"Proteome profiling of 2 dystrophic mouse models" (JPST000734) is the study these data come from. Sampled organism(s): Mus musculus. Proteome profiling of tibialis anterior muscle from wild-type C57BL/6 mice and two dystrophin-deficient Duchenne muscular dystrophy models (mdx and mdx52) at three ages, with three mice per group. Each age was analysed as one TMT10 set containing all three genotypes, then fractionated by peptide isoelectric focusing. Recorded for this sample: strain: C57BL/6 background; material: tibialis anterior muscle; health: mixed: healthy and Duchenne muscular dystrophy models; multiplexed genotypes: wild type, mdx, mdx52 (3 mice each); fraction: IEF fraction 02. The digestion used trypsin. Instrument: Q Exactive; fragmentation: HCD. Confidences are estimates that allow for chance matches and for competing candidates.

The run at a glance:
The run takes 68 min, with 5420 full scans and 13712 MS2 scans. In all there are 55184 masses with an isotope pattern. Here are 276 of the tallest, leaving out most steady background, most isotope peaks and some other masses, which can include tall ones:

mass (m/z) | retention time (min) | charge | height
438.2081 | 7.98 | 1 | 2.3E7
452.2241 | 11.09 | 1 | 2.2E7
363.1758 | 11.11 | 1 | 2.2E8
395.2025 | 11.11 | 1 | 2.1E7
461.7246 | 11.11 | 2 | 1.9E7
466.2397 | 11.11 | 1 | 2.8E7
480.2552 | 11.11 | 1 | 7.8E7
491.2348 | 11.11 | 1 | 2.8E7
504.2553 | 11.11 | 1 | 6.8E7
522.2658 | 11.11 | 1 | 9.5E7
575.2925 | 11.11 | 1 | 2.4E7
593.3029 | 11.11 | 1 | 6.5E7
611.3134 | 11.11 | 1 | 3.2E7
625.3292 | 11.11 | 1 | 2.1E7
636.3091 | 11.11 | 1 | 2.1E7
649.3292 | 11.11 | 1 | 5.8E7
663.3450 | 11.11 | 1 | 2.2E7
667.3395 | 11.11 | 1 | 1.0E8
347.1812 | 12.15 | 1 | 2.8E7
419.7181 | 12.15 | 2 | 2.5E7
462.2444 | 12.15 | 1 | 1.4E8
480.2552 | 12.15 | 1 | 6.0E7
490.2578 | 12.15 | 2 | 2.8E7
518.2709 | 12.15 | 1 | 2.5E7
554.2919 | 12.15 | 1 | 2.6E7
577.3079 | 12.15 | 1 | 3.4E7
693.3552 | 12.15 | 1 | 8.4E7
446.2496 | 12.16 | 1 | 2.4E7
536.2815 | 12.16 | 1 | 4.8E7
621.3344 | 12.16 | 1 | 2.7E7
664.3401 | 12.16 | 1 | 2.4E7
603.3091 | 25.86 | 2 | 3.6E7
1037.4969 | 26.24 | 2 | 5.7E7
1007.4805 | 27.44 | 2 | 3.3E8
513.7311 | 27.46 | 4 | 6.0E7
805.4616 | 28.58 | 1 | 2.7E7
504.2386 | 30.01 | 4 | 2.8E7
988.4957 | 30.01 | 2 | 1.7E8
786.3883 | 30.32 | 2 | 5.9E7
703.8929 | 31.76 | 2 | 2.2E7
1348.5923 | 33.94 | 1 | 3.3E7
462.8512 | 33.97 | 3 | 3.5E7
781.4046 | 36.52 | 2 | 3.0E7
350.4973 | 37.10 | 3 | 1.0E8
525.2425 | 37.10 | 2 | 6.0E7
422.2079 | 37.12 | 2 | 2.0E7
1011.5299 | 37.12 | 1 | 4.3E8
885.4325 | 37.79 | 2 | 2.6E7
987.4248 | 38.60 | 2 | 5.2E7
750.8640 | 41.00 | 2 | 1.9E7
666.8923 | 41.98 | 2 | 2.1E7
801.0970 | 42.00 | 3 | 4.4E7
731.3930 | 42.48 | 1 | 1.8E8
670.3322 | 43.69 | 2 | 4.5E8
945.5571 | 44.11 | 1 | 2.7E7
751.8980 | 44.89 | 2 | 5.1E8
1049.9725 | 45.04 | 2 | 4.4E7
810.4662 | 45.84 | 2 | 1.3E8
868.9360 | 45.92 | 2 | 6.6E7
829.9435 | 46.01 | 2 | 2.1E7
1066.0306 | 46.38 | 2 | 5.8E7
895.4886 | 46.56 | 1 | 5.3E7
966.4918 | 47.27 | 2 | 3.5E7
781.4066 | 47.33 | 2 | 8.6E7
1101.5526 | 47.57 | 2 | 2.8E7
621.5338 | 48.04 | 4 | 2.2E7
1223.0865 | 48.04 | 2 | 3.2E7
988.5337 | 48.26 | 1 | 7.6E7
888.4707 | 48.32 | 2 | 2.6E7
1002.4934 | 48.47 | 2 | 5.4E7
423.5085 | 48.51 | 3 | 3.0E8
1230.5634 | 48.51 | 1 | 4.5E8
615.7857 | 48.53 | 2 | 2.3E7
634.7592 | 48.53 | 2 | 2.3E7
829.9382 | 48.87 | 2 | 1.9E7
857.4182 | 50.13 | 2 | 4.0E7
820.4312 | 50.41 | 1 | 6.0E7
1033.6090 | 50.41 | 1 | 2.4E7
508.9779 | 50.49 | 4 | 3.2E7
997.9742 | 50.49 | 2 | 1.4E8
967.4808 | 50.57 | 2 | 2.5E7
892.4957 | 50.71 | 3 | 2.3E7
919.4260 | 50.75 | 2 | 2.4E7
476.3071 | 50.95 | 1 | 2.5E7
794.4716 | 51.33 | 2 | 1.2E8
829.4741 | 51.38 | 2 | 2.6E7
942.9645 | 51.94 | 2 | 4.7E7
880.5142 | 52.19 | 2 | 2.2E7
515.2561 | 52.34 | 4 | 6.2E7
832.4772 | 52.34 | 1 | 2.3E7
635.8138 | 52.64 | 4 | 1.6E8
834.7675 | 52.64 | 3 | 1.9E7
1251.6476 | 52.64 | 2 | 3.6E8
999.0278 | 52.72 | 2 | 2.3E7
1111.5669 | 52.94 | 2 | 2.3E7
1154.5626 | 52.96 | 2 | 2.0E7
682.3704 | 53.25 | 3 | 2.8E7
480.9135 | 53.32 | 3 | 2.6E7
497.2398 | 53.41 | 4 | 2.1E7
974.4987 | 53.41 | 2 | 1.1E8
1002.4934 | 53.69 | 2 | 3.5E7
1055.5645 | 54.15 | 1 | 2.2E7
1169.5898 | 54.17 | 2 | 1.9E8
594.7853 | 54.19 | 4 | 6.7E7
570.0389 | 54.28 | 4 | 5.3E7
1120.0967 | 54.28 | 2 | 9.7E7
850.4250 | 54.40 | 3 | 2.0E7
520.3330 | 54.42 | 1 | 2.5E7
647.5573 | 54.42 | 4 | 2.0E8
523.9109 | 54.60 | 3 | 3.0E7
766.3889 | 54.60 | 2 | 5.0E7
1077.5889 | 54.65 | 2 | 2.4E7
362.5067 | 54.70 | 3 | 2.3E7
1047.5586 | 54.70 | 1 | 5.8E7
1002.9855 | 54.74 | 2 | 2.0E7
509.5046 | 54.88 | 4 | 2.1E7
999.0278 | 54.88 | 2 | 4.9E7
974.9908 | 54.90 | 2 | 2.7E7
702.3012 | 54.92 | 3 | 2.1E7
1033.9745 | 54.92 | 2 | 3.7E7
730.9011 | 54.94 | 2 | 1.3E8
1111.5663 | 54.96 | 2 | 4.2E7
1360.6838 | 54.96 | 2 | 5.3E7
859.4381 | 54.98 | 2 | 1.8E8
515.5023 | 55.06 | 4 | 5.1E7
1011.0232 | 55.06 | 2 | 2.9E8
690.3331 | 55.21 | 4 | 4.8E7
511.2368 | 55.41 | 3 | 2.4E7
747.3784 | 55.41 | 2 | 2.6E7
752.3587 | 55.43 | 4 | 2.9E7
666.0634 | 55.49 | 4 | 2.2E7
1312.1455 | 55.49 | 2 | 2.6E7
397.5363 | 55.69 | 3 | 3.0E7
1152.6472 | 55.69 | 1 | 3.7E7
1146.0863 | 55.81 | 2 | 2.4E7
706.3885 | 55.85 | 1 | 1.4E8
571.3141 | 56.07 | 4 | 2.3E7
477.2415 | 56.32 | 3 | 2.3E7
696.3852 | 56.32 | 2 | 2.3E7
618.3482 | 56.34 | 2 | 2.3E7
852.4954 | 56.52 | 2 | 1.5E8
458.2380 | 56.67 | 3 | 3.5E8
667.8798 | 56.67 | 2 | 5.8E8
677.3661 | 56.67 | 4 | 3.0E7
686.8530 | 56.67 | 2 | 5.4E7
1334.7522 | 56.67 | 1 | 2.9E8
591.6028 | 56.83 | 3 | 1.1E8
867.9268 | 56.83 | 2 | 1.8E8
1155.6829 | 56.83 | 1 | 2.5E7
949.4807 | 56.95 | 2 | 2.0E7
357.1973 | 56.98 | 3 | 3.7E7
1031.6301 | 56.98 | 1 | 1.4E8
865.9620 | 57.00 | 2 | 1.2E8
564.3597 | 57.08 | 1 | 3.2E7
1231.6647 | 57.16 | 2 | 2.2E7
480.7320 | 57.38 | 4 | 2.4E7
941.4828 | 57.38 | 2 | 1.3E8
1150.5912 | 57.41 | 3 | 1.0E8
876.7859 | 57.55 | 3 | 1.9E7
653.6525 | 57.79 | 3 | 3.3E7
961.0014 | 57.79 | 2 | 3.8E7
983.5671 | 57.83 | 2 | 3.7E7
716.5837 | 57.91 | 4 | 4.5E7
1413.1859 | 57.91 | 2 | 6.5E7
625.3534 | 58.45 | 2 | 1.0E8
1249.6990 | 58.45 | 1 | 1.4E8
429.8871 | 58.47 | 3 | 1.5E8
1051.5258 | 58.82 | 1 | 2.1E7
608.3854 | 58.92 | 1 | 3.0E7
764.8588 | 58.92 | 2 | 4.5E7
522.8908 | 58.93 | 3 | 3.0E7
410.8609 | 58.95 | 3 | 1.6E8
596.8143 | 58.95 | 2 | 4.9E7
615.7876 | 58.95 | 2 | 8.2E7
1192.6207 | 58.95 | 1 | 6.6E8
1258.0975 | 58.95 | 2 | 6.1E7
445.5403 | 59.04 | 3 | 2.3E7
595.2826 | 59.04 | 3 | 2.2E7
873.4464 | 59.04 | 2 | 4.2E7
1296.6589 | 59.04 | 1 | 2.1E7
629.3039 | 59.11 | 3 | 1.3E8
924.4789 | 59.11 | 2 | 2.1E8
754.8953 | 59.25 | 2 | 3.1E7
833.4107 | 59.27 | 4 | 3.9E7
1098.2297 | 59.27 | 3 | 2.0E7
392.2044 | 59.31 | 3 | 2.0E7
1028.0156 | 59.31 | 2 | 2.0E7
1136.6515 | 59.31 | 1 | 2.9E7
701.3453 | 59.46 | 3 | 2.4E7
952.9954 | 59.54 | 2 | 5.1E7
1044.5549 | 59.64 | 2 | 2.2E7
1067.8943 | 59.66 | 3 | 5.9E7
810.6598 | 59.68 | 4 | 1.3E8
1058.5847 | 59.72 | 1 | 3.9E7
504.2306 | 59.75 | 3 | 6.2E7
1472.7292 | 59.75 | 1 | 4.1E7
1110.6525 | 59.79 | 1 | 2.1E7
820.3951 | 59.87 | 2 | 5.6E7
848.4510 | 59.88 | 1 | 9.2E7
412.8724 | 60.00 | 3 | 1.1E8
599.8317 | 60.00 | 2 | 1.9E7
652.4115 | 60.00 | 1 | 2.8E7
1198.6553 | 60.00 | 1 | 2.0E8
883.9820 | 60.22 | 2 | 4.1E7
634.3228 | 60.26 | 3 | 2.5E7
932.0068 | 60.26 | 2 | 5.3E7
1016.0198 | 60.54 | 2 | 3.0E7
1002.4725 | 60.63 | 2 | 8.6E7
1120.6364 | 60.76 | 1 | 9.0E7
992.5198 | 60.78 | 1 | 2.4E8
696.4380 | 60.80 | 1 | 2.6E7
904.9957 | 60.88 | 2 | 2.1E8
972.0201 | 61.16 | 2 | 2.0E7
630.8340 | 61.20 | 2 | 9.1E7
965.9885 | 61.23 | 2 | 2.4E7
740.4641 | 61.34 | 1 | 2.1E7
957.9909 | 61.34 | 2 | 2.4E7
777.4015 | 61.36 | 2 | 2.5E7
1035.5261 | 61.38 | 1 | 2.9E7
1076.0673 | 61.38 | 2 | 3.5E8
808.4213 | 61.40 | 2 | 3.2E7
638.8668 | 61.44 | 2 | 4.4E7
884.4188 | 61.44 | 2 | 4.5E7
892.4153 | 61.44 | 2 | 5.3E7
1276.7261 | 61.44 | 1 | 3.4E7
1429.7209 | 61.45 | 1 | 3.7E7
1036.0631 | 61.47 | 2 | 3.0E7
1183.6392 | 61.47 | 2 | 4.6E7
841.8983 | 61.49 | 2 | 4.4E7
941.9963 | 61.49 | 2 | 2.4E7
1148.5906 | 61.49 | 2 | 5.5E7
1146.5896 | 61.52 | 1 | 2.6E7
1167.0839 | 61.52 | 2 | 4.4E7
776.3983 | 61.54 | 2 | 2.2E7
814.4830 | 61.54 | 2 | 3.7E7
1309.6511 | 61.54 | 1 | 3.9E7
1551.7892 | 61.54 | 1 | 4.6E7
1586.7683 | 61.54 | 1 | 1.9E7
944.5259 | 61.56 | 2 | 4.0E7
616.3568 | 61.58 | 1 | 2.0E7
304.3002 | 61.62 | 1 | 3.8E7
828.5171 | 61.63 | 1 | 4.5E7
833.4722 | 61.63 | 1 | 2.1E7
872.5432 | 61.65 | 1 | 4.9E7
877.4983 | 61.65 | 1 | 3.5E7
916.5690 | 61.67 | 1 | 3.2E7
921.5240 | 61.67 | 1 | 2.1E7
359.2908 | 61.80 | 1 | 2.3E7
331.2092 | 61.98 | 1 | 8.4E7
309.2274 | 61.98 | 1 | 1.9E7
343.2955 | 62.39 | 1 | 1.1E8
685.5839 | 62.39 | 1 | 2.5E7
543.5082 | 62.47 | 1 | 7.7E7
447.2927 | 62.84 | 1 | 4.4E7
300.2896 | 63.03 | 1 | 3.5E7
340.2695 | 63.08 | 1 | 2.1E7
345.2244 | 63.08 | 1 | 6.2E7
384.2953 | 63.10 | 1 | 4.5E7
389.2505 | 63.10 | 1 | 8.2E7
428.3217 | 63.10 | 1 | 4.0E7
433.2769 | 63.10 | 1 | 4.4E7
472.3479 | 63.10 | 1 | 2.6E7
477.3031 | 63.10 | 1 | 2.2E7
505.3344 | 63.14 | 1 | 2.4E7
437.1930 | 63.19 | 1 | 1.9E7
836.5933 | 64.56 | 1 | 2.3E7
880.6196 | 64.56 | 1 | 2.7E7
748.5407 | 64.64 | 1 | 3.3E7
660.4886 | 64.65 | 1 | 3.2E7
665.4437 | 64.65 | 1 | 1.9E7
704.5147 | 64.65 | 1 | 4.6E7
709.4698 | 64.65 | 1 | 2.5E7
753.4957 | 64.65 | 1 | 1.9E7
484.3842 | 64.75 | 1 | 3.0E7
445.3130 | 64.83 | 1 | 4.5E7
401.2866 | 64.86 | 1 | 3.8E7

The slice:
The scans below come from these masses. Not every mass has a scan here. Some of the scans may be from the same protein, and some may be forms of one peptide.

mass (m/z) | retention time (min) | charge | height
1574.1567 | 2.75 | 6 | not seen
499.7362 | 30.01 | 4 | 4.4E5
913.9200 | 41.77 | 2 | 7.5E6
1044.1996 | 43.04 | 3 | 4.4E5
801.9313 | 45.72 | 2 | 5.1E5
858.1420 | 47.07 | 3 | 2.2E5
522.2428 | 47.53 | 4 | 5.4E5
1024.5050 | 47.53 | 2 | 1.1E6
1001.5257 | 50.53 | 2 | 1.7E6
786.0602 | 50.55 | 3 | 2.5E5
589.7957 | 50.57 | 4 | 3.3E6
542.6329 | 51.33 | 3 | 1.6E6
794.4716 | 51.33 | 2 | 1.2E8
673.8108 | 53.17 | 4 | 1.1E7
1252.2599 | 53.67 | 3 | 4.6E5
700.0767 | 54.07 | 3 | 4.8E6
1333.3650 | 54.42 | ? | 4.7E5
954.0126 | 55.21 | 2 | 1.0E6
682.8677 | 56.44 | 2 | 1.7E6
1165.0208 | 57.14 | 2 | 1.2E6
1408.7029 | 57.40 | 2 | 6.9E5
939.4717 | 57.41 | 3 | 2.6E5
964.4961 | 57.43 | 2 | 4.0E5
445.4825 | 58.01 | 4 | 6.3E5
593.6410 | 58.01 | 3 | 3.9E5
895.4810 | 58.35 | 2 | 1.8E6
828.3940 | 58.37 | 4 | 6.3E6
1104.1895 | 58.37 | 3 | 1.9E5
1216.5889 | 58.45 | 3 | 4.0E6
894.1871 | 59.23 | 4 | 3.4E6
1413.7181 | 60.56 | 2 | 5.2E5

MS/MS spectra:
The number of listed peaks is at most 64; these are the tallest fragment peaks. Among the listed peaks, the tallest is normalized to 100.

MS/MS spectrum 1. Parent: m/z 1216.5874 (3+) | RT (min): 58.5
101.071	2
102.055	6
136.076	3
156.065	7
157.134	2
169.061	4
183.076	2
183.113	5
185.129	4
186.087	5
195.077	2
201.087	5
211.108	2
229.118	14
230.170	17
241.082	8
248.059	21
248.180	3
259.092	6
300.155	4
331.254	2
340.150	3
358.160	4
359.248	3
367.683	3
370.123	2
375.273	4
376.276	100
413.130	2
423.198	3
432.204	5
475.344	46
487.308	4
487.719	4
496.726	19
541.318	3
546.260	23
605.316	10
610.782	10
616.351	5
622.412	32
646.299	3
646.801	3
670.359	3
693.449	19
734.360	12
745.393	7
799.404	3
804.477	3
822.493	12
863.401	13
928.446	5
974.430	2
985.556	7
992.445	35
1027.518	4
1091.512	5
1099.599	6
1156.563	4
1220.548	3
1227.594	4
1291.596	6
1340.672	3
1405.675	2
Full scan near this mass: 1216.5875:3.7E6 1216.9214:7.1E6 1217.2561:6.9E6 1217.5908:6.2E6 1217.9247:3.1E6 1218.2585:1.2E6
Ranking:
1) [+229.1629]-M[+15.9949]K[+100.0160]EEEVEALLAGQEDSNGC[+57.0215]INYEAFVK[+229.1629], probability 90%
Ion assignments: 376.276 [y1] | 475.344 [y2] | 622.412 [y3] | 693.449 [y4] | 822.493 [y5] | 985.556 [y6] | 1099.599 [y7] | 605.316 [b2] | 734.360 [b3] | 367.683 [b3 2+] | 863.401 [b4] | 432.204 [b4 2+] | 992.445 [b5] | 496.726 [b5 2+] | 1091.512 [b6] | 546.260 [b6 2+] | 1220.548 [b7] | 610.782 [b7 2+] | 1291.596 [b8] | 646.299 [b8 2+] | 359.248 [y1-NH3] | 804.477 [y5-H2O] | 541.318 [b2-CH4SO] | 670.359 [b3-CH4SO] | 799.404 [b4-CH4SO] | 423.198 [b4-H2O 2+] | 928.446 [b5-CH4SO] | 974.430 [b5-H2O] | 487.719 [b5-H2O 2+] | 1027.518 [b6-CH4SO] | 1156.563 [b7-CH4SO] | 1227.594 [b8-CH4SO] | 1340.672 [b9-CH4SO] | 157.134 [AL-CO internal] | 183.076 [EA-H2O internal] | 185.129 [AL internal] | 186.087 [GQ internal] | 201.087 [EA internal] | 211.108 [EV-H2O internal] | 229.118 [EV internal] | 241.082 [EE-H2O internal] | 259.092 [EE internal] | 300.155 [VEA internal] | 340.150 [K[+100.0160]E-H2O internal] | 358.160 [K[+100.0160]E internal] | 101.071 [Imm-Q] | 102.055 [Imm-E] | 136.076 [Imm-Y] | 230.170 [cleaved tag] | 646.801 [b8 2+ 13C]

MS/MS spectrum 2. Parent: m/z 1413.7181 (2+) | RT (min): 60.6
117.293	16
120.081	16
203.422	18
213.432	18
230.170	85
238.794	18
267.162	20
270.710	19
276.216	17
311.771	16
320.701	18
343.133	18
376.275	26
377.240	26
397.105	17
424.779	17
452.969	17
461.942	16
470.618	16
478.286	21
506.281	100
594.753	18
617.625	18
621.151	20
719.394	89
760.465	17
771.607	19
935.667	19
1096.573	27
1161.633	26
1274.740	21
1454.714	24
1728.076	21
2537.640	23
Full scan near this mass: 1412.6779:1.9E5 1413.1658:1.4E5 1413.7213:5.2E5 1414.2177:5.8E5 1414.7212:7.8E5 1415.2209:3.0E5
Ranking:
1) [+229.1629]-FEVNISELPDEIDISSYIEQTR, probability 60%
Ion assignments: 1096.573 [y9] | 377.240 [b1] | 506.281 [b2] | 719.394 [b4] | 1161.633 [b8] | 478.286 [a2] | 120.081 [Imm-F] | 230.170 [cleaved tag]

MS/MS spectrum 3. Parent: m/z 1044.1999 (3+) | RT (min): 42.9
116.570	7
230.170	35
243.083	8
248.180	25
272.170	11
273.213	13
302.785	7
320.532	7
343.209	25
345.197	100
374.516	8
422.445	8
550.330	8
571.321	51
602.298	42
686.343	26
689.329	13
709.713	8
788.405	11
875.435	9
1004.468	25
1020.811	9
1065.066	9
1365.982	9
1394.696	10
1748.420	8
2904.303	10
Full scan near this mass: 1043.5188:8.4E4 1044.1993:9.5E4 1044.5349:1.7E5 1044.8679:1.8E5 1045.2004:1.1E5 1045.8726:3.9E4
Ranking:
1) [+229.1629]-N[+0.9840]AADSVSEPSESTGPITVK[+229.1629]DDVEAPR, probability 90%
Ion assignments: 272.170 [y2] | 343.209 [y3] | 571.321 [y5] | 686.343 [y6] | 345.197 [b1] | 602.298 [b4] | 689.329 [b5] | 788.405 [b6] | 875.435 [b7] | 1004.468 [b8] | 1394.696 [b23 2+] | 230.170 [cleaved tag]

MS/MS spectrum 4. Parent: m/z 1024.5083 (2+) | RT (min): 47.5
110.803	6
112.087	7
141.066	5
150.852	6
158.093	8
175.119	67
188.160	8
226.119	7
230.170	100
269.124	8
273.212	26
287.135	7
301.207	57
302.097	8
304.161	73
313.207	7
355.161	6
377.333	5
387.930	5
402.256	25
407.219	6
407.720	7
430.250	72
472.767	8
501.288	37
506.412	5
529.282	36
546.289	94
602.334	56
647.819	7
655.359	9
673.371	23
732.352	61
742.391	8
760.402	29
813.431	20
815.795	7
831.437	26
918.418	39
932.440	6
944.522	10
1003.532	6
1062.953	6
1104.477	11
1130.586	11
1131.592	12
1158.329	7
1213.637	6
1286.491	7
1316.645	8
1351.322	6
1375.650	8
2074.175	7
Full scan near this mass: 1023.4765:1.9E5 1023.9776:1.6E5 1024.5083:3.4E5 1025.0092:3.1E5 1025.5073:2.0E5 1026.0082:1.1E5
Ranking:
1) [+229.1629]-AEATASALADADADLEER, probability 99%
Ion assignments: 175.119 [y1] | 304.161 [y2] | 546.289 [y4] | 732.352 [y6] | 918.418 [y8] | 1104.477 [y10] | 1375.650 [y13] | 301.207 [b1] | 430.250 [b2] | 501.288 [b3] | 602.334 [b4] | 673.371 [b5] | 760.402 [b6] | 831.437 [b7] | 944.522 [b8] | 1130.586 [b10] | 1316.645 [b12] | 158.093 [y1-NH3] | 287.135 [y2-NH3] | 655.359 [b5-H2O] | 742.391 [b6-H2O] | 813.431 [b7-H2O] | 273.212 [a1] | 402.256 [a2] | 302.097 [DAD internal] | 112.087 [Imm-R-NH3] | 230.170 [cleaved tag] | 1131.592 [b10 13C]

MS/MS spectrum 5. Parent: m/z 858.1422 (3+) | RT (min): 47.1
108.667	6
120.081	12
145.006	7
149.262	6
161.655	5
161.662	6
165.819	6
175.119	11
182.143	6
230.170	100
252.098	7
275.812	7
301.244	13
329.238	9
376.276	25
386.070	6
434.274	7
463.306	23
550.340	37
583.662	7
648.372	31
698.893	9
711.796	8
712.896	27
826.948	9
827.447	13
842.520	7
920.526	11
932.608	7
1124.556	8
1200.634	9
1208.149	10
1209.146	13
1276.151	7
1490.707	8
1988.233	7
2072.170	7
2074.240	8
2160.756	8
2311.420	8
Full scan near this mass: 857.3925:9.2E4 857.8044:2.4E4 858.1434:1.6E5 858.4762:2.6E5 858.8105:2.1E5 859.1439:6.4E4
Ranking:
1) [+229.1629]-VLW[+31.9898]YK[+229.1629]DEVEIQESSK[+229.1629], probability 85%
Ion assignments: 376.276 [y1] | 463.306 [y2] | 550.340 [y3] | 920.526 [y6] | 329.238 [b1] | 648.372 [b6 2+] | 712.896 [b7 2+] | 826.948 [b9 2+] | 301.244 [a1] | 230.170 [cleaved tag] | 827.447 [b9 2+ 13C]

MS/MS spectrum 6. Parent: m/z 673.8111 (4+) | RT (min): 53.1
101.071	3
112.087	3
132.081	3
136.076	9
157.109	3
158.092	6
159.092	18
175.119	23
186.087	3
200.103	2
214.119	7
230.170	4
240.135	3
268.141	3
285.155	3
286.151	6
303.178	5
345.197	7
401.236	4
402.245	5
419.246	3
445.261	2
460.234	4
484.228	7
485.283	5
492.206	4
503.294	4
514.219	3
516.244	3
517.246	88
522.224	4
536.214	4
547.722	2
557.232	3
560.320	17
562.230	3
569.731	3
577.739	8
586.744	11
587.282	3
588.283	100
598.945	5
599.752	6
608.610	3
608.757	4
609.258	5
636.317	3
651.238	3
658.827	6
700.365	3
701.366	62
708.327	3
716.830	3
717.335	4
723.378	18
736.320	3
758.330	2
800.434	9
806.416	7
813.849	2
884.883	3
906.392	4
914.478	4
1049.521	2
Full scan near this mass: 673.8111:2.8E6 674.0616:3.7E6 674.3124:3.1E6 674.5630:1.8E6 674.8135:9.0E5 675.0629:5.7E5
Ranking:
1) [+229.1629]-DGDAIVNAQAIDEGWM[+15.9949]YGTVQR with a potassium ion in place of a proton (+37.956 Da) (unlocalised), probability 75%
2) [+229.1629]-DGDAIVNAQAIDEGW[+15.9949]MYGTVQR plus a potassium ion in place of a proton (+37.956 Da), site not determined, probability 15%
Positional isomers that this scan does not fully resolve.
Ion assignments (first sequence): 175.119 [y1] | 303.178 [y2] | 402.245 [y3] | 503.294 [y4] | 560.320 [y5] | 723.378 [y6] | 345.197 [b1] | 517.246 [b3] | 588.283 [b4] | 701.366 [b5] | 800.434 [b6] | 914.478 [b7] | 157.109 [y1-H2O] | 158.092 [y1-NH3] | 286.151 [y2-NH3] | 485.283 [y4-H2O] | 806.416 [y7-CH4SO] | 1049.521 [y9-CH4SO] | 186.087 [NA internal] | 200.103 [AQ internal] | 214.119 [VN internal] | 285.155 [VNA internal] | 101.071 [Imm-Q] | 112.087 [Imm-R-NH3] | 136.076 [Imm-Y] | 159.092 [Imm-W] | 230.170 [cleaved tag]

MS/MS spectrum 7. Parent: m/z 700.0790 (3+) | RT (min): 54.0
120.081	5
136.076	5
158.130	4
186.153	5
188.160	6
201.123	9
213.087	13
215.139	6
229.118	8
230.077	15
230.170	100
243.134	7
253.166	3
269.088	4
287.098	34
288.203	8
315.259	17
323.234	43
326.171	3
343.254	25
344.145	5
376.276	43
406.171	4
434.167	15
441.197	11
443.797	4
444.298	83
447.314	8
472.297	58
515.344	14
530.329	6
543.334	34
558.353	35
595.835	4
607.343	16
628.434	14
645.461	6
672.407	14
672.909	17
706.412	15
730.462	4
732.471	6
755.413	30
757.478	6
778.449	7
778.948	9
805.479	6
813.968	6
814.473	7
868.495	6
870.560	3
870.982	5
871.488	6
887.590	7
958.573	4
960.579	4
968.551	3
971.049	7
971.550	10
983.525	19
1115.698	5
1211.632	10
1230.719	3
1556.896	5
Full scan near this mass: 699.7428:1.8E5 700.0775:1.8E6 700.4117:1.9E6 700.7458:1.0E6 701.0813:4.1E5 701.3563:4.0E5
Ranking:
1) [+229.1629]-LEAPDIDLDLELRK[+229.1629], probability 99%
Ion assignments: 376.276 [y1] | 645.461 [y3] | 323.234 [y3 2+] | 887.590 [y5] | 444.298 [y5 2+] | 1115.698 [y7] | 558.353 [y7 2+] | 1230.719 [y8] | 672.407 [y9 2+] | 778.449 [y11 2+] | 813.968 [y12 2+] | 343.254 [b1] | 472.297 [b2] | 543.334 [b3] | 755.413 [b5] | 868.495 [b6] | 983.525 [b7] | 1211.632 [b9] | 628.434 [y3-NH3] | 757.478 [y4-NH3] | 870.560 [y5-NH3] | 315.259 [a1] | 515.344 [a3] | 201.123 [DI-CO internal] | 213.087 [PD internal] | 215.139 [LE-CO internal] | 229.118 [DI internal] | 243.134 [LE internal] | 326.171 [PDI internal] | 344.145 [DID internal] | 441.197 [PDID internal] | 230.170 [cleaved tag] | 672.909 [y9 2+ 13C] | 778.948 [y11 2+ 13C] | 814.473 [y12 2+ 13C]

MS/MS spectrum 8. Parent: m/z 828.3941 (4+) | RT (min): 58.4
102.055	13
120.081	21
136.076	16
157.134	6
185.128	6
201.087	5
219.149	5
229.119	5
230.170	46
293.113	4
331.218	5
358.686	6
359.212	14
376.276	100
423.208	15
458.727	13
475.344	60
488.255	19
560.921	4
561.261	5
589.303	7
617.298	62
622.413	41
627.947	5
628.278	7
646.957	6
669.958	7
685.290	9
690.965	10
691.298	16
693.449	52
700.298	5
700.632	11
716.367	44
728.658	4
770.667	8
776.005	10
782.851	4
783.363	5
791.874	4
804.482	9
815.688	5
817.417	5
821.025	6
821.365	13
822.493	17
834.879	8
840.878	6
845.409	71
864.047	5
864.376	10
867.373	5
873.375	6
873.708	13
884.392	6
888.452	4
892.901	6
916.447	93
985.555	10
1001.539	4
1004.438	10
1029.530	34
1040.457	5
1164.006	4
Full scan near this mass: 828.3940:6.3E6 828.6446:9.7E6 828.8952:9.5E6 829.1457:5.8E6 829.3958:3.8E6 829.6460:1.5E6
Relative to scan 1, this peptide measures about 337.19 Da lighter. The peaks in common include scan 1's y1, y2, y3, y4, y5 and y6.
Ranking:
1) [+229.1629]-EEEVEALLAGQEDSNGC[+57.0215]INYEAFVK[+229.1629] plus a calcium ion in place of two protons (+37.947 Da), site not determined, probability 90%
Ion assignments: 376.276 [y1] | 475.344 [y2] | 622.413 [y3] | 693.449 [y4] | 822.493 [y5] | 985.555 [y6] | 359.212 [b1] | 488.255 [b2] | 617.298 [b3] | 716.367 [b4] | 845.409 [b5] | 916.447 [b6] | 1029.530 [b7] | 804.482 [y5-H2O] | 1040.457 [y16-H2O 2+] | 331.218 [a1] | 589.303 [a3] | 817.417 [a5] | 888.452 [a6] | 1001.539 [a7] | 157.134 [AL-CO internal] | 185.128 [AL internal] | 201.087 [EA internal] | 229.119 [EV internal] | 293.113 [YE internal] | 102.055 [Imm-E] | 120.081 [Imm-F] | 136.076 [Imm-Y] | 230.170 [cleaved tag]

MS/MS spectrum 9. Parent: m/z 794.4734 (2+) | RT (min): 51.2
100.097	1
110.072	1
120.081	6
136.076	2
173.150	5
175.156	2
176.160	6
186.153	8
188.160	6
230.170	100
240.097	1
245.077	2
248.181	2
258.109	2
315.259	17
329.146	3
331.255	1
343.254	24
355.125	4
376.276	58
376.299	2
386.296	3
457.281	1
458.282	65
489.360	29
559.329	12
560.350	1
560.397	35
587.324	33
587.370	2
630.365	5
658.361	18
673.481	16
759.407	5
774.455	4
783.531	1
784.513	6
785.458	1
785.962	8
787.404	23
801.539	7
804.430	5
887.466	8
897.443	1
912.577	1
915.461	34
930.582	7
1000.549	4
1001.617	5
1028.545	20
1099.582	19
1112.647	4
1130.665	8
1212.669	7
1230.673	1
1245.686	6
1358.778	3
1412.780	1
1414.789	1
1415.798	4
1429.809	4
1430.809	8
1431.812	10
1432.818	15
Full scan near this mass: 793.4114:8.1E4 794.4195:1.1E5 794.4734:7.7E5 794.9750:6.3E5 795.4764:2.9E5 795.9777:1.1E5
Ranking:
1) [+229.1629]-LDEAEQLALK[+229.1629], probability 50%
2) [+229.1629]-LDEAEQIALK[+229.1629], probability 50%
I/L variants: identical fragment masses.
Ion assignments (first sequence): 376.276 [y1] | 489.360 [y2] | 560.397 [y3] | 673.481 [y4] | 801.539 [y5] | 930.582 [y6] | 1001.617 [y7] | 1130.665 [y8] | 1245.686 [y9] | 343.254 [b1] | 458.282 [b2] | 587.324 [b3] | 658.361 [b4] | 787.404 [b5] | 915.461 [b6] | 1028.545 [b7] | 1099.582 [b8] | 1212.669 [b9] | 784.513 [y5-NH3] | 912.577 [y6-H2O] | 457.281 [y6-NH3 2+] | 1112.647 [y8-H2O] | 897.443 [b6-H2O] | 315.259 [a1] | 559.329 [a3] | 630.365 [a4] | 759.407 [a5] | 887.466 [a6] | 1000.549 [a7] | 785.458 [prec-H2O 2+] | 785.962 [prec-NH3 2+] | 240.097 [EQ-H2O internal] | 245.077 [DE internal] | 258.109 [EQ internal] | 329.146 [AEQ internal] | 230.170 [cleaved tag]

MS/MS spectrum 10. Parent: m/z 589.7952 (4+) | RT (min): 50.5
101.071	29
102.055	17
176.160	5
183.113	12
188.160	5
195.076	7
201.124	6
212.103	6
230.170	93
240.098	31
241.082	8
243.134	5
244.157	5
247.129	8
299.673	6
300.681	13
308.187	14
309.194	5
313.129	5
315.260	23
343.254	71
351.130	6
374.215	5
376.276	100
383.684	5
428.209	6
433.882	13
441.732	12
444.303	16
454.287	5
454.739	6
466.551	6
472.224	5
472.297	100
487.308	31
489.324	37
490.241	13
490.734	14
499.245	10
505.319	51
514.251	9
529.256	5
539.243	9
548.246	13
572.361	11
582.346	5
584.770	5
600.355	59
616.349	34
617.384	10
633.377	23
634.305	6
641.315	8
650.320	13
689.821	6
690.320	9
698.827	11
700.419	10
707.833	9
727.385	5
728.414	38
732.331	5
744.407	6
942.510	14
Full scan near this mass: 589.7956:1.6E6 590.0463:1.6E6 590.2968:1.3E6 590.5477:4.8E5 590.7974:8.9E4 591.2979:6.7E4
Ranking:
1) [+229.1629]-LEQQVDDLEGSLEQEK[+229.1629] and a calcium ion in place of two protons (+37.947 Da), position not fixed by the fragments, probability 90%
Ion assignments: 376.276 [y1] | 505.319 [y2] | 633.377 [y3] | 529.256 [y7 2+] | 650.320 [y9 2+] | 707.833 [y10 2+] | 343.254 [b1] | 472.297 [b2] | 600.355 [b3] | 728.414 [b4] | 942.510 [b6] | 487.308 [y2-H2O] | 244.157 [y2-H2O 2+] | 616.349 [y3-NH3] | 308.187 [y3-H2O 2+] | 584.770 [y8-H2O 2+] | 641.315 [y9-H2O 2+] | 698.827 [y10-H2O 2+] | 454.287 [b2-H2O] | 582.346 [b3-H2O] | 315.260 [a1] | 444.303 [a2] | 572.361 [a3] | 700.419 [a4] | 183.113 [SL-H2O internal] | 201.124 [SL internal] | 243.134 [LE internal] | 101.071 [Imm-Q] | 102.055 [Imm-E] | 230.170 [cleaved tag]

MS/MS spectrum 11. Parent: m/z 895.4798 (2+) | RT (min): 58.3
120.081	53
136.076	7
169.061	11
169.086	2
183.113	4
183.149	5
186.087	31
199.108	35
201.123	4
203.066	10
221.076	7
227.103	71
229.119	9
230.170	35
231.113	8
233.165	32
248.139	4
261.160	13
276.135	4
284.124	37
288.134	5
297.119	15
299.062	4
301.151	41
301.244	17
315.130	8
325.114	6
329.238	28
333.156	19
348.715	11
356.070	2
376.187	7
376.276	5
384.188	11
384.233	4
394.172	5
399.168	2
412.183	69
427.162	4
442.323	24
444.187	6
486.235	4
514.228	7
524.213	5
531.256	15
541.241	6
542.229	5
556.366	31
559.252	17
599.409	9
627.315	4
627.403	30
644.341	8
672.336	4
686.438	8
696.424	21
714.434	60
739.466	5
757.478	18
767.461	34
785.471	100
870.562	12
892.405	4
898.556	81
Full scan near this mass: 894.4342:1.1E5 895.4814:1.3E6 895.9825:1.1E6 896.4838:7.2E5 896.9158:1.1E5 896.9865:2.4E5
Ranking:
1) [+229.1629]-VLNASAIPEGQFIDS, probability 99%
Ion assignments: 221.076 [y2] | 892.405 [y8] | 329.238 [b1] | 442.323 [b2] | 556.366 [b3] | 627.403 [b4] | 714.434 [b5] | 785.471 [b6] | 898.556 [b7] | 203.066 [y2-H2O] | 696.424 [b5-H2O] | 767.461 [b6-H2O] | 301.244 [a1] | 599.409 [a4] | 686.438 [a5] | 757.478 [a6] | 870.562 [a7] | 186.087 [NA internal] | 199.108 [PE-CO internal] | 201.123 [ID-CO internal] | 227.103 [PE internal] | 229.119 [ID internal] | 233.165 [FI-CO internal] | 248.139 [QF-CO internal] | 261.160 [FI internal] | 276.135 [QF internal] | 284.124 [PEG internal] | 297.119 [EGQ-H2O internal] | 315.130 [EGQ internal] | 333.156 [GQF internal] | 376.187 [FID internal] | 412.183 [PEGQ internal] | 559.252 [PEGQF internal] | 672.336 [PEGQFI internal] | 120.081 [Imm-F] | 230.170 [cleaved tag]

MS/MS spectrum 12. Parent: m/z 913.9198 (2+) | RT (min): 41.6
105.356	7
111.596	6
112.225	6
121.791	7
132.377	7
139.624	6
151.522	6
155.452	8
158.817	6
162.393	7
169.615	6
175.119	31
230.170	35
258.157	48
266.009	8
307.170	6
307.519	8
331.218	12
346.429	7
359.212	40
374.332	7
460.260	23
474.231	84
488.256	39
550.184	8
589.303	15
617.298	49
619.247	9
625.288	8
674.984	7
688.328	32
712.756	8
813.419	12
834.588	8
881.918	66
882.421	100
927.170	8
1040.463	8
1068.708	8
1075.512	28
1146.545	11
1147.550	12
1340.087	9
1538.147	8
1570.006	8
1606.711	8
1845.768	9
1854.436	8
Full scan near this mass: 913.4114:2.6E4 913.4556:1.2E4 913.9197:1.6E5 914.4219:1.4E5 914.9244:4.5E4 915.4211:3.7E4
Ranking:
1) [+229.1629]-EEEPVFDVDSEM[+15.9949]R, probability 99%
Ion assignments: 175.119 [y1] | 359.212 [b1] | 488.256 [b2] | 617.298 [b3] | 813.419 [b5] | 1075.512 [b7] | 258.157 [y2-CH4SO] | 474.231 [y4-CH4SO] | 688.328 [y6-CH4SO] | 1146.545 [y10-CH4SO] | 331.218 [a1] | 460.260 [a2] | 589.303 [a3] | 881.918 [prec-CH4SO 2+] | 230.170 [cleaved tag] | 882.421 [prec-CH4SO 2+ 13C] | 1147.550 [y10-CH4SO 13C]

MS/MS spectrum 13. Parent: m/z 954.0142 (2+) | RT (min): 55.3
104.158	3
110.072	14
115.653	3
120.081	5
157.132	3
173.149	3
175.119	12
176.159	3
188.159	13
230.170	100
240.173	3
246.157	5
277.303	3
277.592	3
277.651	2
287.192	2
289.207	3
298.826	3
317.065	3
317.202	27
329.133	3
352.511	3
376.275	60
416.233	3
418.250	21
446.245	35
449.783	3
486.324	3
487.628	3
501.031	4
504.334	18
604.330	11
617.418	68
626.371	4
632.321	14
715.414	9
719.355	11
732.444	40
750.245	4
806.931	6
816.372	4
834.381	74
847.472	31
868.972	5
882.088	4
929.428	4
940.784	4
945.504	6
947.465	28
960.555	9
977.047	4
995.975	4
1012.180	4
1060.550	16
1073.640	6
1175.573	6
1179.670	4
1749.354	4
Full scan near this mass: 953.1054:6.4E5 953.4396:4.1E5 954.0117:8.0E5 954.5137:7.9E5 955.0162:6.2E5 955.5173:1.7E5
Ranking:
1) [+229.1629]-SEWSDLLN[+0.9840]DLQK[+229.1629], probability 99%
Ion assignments: 376.275 [y1] | 504.334 [y2] | 617.418 [y3] | 732.444 [y4] | 847.472 [y5] | 960.555 [y6] | 1073.640 [y7] | 317.202 [b1] | 446.245 [b2] | 632.321 [b3] | 719.355 [b4] | 834.381 [b5] | 947.465 [b6] | 1060.550 [b7] | 1175.573 [b8] | 486.324 [y2-H2O] | 715.414 [y4-NH3] | 816.372 [b5-H2O] | 289.207 [a1] | 418.250 [a2] | 604.330 [a3] | 945.504 [prec-NH3 2+] | 230.170 [cleaved tag]

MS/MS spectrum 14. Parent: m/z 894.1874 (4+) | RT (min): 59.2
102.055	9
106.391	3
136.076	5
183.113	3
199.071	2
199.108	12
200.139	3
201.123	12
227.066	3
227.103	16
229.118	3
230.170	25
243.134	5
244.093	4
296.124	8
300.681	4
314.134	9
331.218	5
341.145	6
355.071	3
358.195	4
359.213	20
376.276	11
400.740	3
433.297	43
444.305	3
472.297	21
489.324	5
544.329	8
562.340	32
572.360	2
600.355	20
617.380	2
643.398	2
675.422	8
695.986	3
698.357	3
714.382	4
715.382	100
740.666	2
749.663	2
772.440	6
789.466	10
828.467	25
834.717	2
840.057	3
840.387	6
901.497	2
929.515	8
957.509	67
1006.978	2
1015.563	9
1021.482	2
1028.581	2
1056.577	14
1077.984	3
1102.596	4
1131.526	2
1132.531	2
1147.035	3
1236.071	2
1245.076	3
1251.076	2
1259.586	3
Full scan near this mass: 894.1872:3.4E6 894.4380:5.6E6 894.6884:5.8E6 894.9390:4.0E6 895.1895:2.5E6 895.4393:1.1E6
Ranking:
1) [+229.1629]-ELQDIEVPESYSGELEC[+57.0215]IISPENIEGK[+229.1629] + a calcium ion in place of two protons (+37.947 Da) (site open), probability 90%
Ion assignments: 376.276 [y1] | 433.297 [y2] | 562.340 [y3] | 675.422 [y4] | 789.466 [y5] | 1015.563 [y7] | 1102.596 [y8] | 1021.482 [y16 2+] | 1259.586 [y20 2+] | 359.213 [b1] | 472.297 [b2] | 600.355 [b3] | 715.382 [b4] | 828.467 [b5] | 957.509 [b6] | 1056.577 [b7] | 544.329 [y3-H2O] | 772.440 [y5-NH3] | 1251.076 [y20-NH3 2+] | 698.357 [b4-NH3] | 331.218 [a1] | 444.305 [a2] | 572.360 [a3] | 929.515 [a6] | 1028.581 [a7] | 183.113 [IS-H2O internal] | 199.108 [PE-CO internal] | 201.123 [IS internal] | 227.103 [PE internal] | 229.118 [DI internal] | 243.134 [IE internal] | 244.093 [QD internal] | 296.124 [PES-H2O internal] | 314.134 [PES internal] | 341.145 [PEN internal] | 102.055 [Imm-E] | 136.076 [Imm-Y] | 230.170 [cleaved tag]

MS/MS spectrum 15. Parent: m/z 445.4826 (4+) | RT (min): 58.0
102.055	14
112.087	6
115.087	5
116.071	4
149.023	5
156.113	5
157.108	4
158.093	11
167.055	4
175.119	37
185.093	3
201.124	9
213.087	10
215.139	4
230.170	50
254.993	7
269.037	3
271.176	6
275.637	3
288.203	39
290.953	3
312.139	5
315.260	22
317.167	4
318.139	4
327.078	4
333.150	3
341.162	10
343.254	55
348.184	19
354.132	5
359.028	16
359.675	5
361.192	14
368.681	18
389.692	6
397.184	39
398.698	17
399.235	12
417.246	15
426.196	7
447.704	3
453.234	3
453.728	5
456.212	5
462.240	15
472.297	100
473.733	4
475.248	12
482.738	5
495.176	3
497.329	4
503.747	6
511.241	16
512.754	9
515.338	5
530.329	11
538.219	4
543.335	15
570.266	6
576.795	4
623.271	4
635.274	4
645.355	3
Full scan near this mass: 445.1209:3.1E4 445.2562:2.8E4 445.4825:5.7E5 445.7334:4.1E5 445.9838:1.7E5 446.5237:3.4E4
Compared with scan 7, this peptide measures about 319.31 Da lighter. Recurring here: scan 7's b1, b2 and b3. Moved by the same mass, divided by the ion's charge: that scan's y7 2+ to 398.698 (y6 2+ here), y9 2+ to 512.754 (y8 2+ here).
Ranking:
1) [+229.1629]-LEAPDIDLDLELR, carrying a calcium ion in place of two protons (+37.947 Da) at an undetermined site, probability 90%
Ion assignments: 175.119 [y1] | 288.203 [y2] | 417.246 [y3] | 530.329 [y4] | 398.698 [y6 2+] | 456.212 [y7 2+] | 512.754 [y8 2+] | 570.266 [y9 2+] | 343.254 [b1] | 472.297 [b2] | 543.335 [b3] | 157.108 [y1-H2O] | 158.093 [y1-NH3] | 271.176 [y2-NH3] | 399.235 [y3-H2O] | 333.150 [y5-H2O 2+] | 389.692 [y6-H2O 2+] | 503.747 [y8-H2O 2+] | 315.260 [a1] | 515.338 [a3] | 185.093 [PD-CO internal] | 213.087 [PD internal] | 495.176 [IDLD[+37.9469] internal] | 102.055 [Imm-E] | 112.087 [Imm-R-NH3] | 230.170 [cleaved tag]

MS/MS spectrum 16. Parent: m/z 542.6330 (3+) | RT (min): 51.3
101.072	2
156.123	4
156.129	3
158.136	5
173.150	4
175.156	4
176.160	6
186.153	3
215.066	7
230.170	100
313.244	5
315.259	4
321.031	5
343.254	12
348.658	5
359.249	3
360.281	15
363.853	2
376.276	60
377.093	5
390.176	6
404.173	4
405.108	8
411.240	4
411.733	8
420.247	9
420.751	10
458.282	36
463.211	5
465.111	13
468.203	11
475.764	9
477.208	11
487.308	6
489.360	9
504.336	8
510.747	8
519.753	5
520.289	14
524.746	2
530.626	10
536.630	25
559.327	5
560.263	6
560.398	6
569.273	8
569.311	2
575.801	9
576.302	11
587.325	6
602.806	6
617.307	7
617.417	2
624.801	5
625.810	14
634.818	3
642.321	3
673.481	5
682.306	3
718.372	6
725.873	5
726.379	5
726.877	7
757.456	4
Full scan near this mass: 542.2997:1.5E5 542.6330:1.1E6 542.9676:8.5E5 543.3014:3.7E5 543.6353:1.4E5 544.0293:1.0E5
Ranking:
1) [+229.1629]-LDEAEQLALK[+229.1629] with a calcium ion in place of two protons (+37.947 Da); the site is not settled, probability 45%
2) [+229.1629]-LDEAEQIALK[+229.1629] with a calcium ion in place of two protons (+37.947 Da) (unlocalised), probability 45%
I/L variants: identical fragment masses.
Ion assignments (first sequence): 376.276 [y1] | 489.360 [y2] | 560.398 [y3] | 673.481 [y4] | 520.289 [y7 2+] | 642.321 [y9 2+] | 343.254 [b1] | 458.282 [b2] | 587.325 [b3] | 359.249 [y1-NH3] | 475.764 [y6-H2O 2+] | 575.801 [y8-H2O 2+] | 569.311 [b3-H2O] | 315.259 [a1] | 559.327 [a3] | 536.630 [prec-H2O 3+] | 101.072 [Imm-Q] | 230.170 [cleaved tag] | 576.302 [y8-H2O 2+ 13C]

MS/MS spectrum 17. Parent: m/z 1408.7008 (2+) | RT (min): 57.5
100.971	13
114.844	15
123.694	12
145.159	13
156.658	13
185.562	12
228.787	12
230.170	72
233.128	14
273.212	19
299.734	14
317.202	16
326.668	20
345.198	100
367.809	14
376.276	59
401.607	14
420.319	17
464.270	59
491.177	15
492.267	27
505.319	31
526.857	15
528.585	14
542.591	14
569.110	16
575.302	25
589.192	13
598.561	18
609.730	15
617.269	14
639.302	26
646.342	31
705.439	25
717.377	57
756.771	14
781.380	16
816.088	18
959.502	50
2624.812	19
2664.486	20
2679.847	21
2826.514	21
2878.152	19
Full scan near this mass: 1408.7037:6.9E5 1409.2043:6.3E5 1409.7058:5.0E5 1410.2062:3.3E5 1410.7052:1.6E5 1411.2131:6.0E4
Ranking:
1) [+229.1629]-DFM[+15.9949]AALEAEPYDDIVGETVEK[+229.1629], probability 90%
Ion assignments: 376.276 [y1] | 505.319 [y2] | 705.439 [y4] | 345.198 [b1] | 492.267 [b2] | 639.302 [b3] | 781.380 [b5] | 575.302 [b3-CH4SO] | 646.342 [b4-CH4SO] | 717.377 [b5-CH4SO] | 959.502 [b7-CH4SO] | 317.202 [a1] | 464.270 [a2] | 491.177 [PYDD internal] | 230.170 [cleaved tag]

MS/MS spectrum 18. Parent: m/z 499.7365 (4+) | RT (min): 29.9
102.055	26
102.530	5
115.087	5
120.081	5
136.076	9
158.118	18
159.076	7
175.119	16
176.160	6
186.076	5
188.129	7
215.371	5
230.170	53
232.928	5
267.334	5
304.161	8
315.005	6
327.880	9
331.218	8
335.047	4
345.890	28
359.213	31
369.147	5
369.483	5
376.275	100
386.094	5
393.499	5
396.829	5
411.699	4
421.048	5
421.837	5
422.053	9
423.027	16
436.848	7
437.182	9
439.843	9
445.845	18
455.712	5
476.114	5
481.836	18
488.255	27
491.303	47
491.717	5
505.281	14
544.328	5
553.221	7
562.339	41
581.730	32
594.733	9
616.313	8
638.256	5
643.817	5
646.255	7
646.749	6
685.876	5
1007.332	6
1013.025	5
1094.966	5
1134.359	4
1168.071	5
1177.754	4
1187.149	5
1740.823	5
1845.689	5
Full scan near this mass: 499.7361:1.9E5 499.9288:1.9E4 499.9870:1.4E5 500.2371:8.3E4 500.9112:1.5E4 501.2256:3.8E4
Ranking: unidentified

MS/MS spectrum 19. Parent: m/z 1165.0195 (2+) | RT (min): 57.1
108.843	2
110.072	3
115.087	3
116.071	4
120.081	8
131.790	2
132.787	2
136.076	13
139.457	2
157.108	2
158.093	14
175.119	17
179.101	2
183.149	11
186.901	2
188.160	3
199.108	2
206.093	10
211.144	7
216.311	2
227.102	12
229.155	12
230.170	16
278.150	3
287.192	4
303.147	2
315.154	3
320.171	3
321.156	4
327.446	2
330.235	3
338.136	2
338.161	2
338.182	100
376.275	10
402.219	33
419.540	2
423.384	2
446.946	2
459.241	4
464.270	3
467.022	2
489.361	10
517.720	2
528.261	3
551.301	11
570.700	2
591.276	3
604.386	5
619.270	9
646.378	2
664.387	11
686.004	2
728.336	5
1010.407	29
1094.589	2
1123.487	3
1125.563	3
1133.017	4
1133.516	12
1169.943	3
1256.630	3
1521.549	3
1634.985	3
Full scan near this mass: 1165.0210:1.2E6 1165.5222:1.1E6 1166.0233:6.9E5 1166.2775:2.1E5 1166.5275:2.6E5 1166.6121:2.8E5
Ranking:
1) [+229.1629]-GDGC[+57.0215]FEDISSITM[+15.9949]FADYR, probability 90%
Ion assignments: 175.119 [y1] | 338.182 [y2] | 287.192 [b1] | 402.219 [b2] | 459.241 [b3] | 619.270 [b4] | 1010.407 [b7] | 1123.487 [b8] | 157.108 [y1-H2O] | 158.093 [y1-NH3] | 320.171 [y2-H2O] | 321.156 [y2-NH3] | 591.276 [a4] | 1133.017 [prec-CH4SO 2+] | 120.081 [Imm-F] | 136.076 [Imm-Y] | 230.170 [cleaved tag]

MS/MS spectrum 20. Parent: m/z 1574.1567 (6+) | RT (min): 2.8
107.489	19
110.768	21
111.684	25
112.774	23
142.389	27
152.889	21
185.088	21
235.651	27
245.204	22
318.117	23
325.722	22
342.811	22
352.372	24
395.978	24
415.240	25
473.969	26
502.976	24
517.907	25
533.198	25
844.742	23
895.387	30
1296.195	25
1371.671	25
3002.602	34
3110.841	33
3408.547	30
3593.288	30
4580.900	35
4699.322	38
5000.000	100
Ranking: unknown

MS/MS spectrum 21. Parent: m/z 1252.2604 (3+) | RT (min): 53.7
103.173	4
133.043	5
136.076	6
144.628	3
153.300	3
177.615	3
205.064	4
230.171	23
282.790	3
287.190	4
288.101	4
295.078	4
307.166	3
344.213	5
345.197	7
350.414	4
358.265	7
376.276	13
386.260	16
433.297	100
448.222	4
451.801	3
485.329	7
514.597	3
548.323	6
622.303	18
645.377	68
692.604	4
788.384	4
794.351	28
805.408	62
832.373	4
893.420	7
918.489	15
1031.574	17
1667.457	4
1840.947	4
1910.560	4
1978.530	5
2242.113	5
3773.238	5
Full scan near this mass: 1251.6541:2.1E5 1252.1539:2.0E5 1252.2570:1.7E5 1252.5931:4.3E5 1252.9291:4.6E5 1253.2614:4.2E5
Ranking:
1) [+229.1629]-NYDGDVQSDSVAQGYGSLGM[+15.9949]M[+15.9949]TSVLIC[+57.0215]PDGK[+229.1629], probability 90%
Ion assignments: 376.276 [y1] | 433.297 [y2] | 548.323 [y3] | 645.377 [y4] | 805.408 [y5] | 918.489 [y6] | 1031.574 [y7] | 344.213 [b1] | 622.303 [b3] | 794.351 [b5] | 893.420 [b6] | 358.265 [y1-H2O] | 788.384 [y5-NH3] | 205.064 [GM[+15.9949] internal] | 295.078 [M[+15.9949]M[+15.9949] internal] | 133.043 [Imm-C(cam)] | 136.076 [Imm-Y] | 230.171 [cleaved tag]

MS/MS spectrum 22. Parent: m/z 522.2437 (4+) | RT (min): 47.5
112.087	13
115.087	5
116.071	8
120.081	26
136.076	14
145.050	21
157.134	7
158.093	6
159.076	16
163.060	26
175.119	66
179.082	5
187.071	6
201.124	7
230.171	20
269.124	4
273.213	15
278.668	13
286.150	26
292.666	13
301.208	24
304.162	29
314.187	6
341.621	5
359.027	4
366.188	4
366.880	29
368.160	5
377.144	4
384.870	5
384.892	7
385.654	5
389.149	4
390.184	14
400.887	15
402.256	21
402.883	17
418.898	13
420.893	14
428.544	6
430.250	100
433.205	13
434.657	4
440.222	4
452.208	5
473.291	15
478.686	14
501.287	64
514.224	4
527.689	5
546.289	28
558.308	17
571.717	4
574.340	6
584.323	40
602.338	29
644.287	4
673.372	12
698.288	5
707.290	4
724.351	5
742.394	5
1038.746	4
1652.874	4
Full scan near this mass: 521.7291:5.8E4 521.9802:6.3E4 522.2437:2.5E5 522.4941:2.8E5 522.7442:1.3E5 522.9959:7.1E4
Relative to scan 4, this peptide measures about 37.94 Da heavier. Shared peaks include that scan's b1, b2, b3, b4, b5, y1, y2 and y4.
Ranking:
1) [+229.1629]-AEATASALADADADLEER, carrying a potassium ion in place of a proton (+37.956 Da) at an undetermined site, probability 90%
Ion assignments: 175.119 [y1] | 304.162 [y2] | 433.205 [y3] | 546.289 [y4] | 385.654 [y6 2+] | 478.686 [y8 2+] | 571.717 [y10 2+] | 301.208 [b1] | 430.250 [b2] | 501.287 [b3] | 602.338 [b4] | 673.372 [b5] | 158.093 [y1-NH3] | 286.150 [y2-H2O] | 377.144 [y6-NH3 2+] | 434.657 [y7-NH3 2+] | 527.689 [y9-NH3 2+] | 698.288 [y13-H2O 2+] | 584.323 [b4-H2O] | 742.394 [b6-H2O] | 273.213 [a1] | 402.256 [a2] | 473.291 [a3] | 574.340 [a4] | 159.076 [AS internal] | 187.071 [AD internal] | 112.087 [Imm-R-NH3] | 230.171 [cleaved tag]

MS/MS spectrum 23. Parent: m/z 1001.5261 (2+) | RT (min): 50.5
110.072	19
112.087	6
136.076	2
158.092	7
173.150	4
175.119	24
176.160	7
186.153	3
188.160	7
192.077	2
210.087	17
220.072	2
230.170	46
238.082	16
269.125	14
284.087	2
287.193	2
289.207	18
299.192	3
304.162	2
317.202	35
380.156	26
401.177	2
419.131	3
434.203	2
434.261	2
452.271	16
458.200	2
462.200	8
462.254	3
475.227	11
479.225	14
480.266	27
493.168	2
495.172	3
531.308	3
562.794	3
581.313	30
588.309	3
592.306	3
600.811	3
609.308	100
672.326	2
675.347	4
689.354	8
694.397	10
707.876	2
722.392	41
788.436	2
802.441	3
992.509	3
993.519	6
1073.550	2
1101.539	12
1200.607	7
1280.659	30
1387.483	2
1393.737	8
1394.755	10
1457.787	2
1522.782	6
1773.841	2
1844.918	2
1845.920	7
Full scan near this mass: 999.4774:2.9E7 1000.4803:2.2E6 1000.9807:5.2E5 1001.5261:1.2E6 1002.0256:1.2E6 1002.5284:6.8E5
Ranking: unknown

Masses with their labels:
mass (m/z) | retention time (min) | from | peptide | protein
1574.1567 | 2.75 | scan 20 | unknown | -
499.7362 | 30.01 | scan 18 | unknown | -
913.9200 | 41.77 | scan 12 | [+229.1629]-EEEPVFDVDSEM[+15.9949]R | Ttn
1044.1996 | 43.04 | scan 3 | [+229.1629]-N[+0.9840]AADSVSEPSESTGPITVK[+229.1629]DDVEAPR | Ttn
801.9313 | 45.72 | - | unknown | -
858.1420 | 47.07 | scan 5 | [+229.1629]-VLW[+31.9898]YK[+229.1629]DEVEIQESSK[+229.1629] | Ttn
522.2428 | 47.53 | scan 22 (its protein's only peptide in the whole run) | [+229.1629]-AEATASALADADADLEER, carrying a potassium ion in place of a proton (+37.956 Da) at an undetermined site | Chmp2a (rests on one peptide)
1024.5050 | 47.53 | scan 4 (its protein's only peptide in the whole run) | [+229.1629]-AEATASALADADADLEER | Chmp2a (rests on one peptide)
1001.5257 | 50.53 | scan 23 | unknown | -
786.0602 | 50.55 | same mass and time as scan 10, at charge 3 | [+229.1629]-LEQQVDDLEGSLEQEK[+229.1629], carrying a calcium ion in place of two protons (+37.947 Da) at an undetermined site | Myh4 (or a close relative)
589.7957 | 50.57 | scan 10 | [+229.1629]-LEQQVDDLEGSLEQEK[+229.1629] with a calcium ion in place of two protons (+37.947 Da) (unlocalised) | Myh4 (or a close relative)
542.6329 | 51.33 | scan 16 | [+229.1629]-LDEAEQLALK[+229.1629], carrying a calcium ion in place of two protons (+37.947 Da) at an undetermined site (I or L uncertain) | Myh4 (or a close relative)
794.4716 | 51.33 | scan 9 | [+229.1629]-LDEAEQLALK[+229.1629] (I or L uncertain) | Myh4 (or a close relative)
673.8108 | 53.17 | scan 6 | [+229.1629]-DGDAIVNAQAIDEGWM[+15.9949]YGTVQR with a potassium ion in place of a proton (+37.956 Da) (unlocalised) (site uncertain) | Neb
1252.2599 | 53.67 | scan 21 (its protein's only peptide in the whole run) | [+229.1629]-NYDGDVQSDSVAQGYGSLGM[+15.9949]M[+15.9949]TSVLIC[+57.0215]PDGK[+229.1629] | Idh1 (rests on one peptide)
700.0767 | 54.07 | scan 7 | [+229.1629]-LEAPDIDLDLELRK[+229.1629] | Ttn
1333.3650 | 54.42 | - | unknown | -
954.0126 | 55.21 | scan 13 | [+229.1629]-SEWSDLLN[+0.9840]DLQK[+229.1629] | Pfkm
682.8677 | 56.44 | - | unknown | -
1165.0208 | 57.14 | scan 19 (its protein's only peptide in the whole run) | [+229.1629]-GDGC[+57.0215]FEDISSITM[+15.9949]FADYR | QNG1 (rests on one peptide)
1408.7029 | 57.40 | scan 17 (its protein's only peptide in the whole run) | [+229.1629]-DFM[+15.9949]AALEAEPYDDIVGETVEK[+229.1629] | Map4 (rests on one peptide)
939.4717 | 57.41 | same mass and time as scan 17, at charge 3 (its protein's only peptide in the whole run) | [+229.1629]-DFM[+15.9949]AALEAEPYDDIVGETVEK[+229.1629] | Map4 (rests on one peptide)
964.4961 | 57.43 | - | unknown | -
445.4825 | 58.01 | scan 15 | [+229.1629]-LEAPDIDLDLELR, carrying a calcium ion in place of two protons (+37.947 Da) at an undetermined site | Ttn
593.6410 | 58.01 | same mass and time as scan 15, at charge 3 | [+229.1629]-LEAPDIDLDLELR, carrying a calcium ion in place of two protons (+37.947 Da) at an undetermined site | Ttn
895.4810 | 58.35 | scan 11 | [+229.1629]-VLNASAIPEGQFIDS | Myh4 (or a close relative)
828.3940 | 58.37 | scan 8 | [+229.1629]-EEEVEALLAGQEDSNGC[+57.0215]INYEAFVK[+229.1629] + a calcium ion in place of two protons (+37.947 Da) (site open) | Myl1
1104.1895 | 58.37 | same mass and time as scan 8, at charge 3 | [+229.1629]-EEEVEALLAGQEDSNGC[+57.0215]INYEAFVK[+229.1629] with a calcium ion in place of two protons (+37.947 Da); the site is not settled | Myl1
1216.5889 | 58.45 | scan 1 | [+229.1629]-M[+15.9949]K[+100.0160]EEEVEALLAGQEDSNGC[+57.0215]INYEAFVK[+229.1629] | Myl1
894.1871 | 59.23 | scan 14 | [+229.1629]-ELQDIEVPESYSGELEC[+57.0215]IISPENIEGK[+229.1629] with a calcium ion in place of two protons (+37.947 Da) (unlocalised) | Ttn
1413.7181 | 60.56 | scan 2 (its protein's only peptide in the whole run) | [+229.1629]-FEVNISELPDEIDISSYIEQTR (uncertain) | Ddx39b, if the peptide is right (rests on one peptide)

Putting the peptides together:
- Scans 1 and 8: 2 peptides of Myosin light chain 1/3, skeletal muscle isoform (Myl1, P05977). These scans cover residues 157-183 of its 188 residues.
- Scans 3, 5, 7, 12, 14 and 15: 6 peptides of Titin (Ttn, A2ASS6). These scans cover residues 2278-2304, 8225-8239, 24726-24739, 27552-27577 and 27970-27982 of its 35213 residues.
- Scans 9, 10, 11 and 16: 3 peptides of Myosin-4 (Myh4, Q5SX39). These scans cover residues 728-742, 1031-1046 and 1801-1810 of its 1939 residues. Each could also come from a close relative.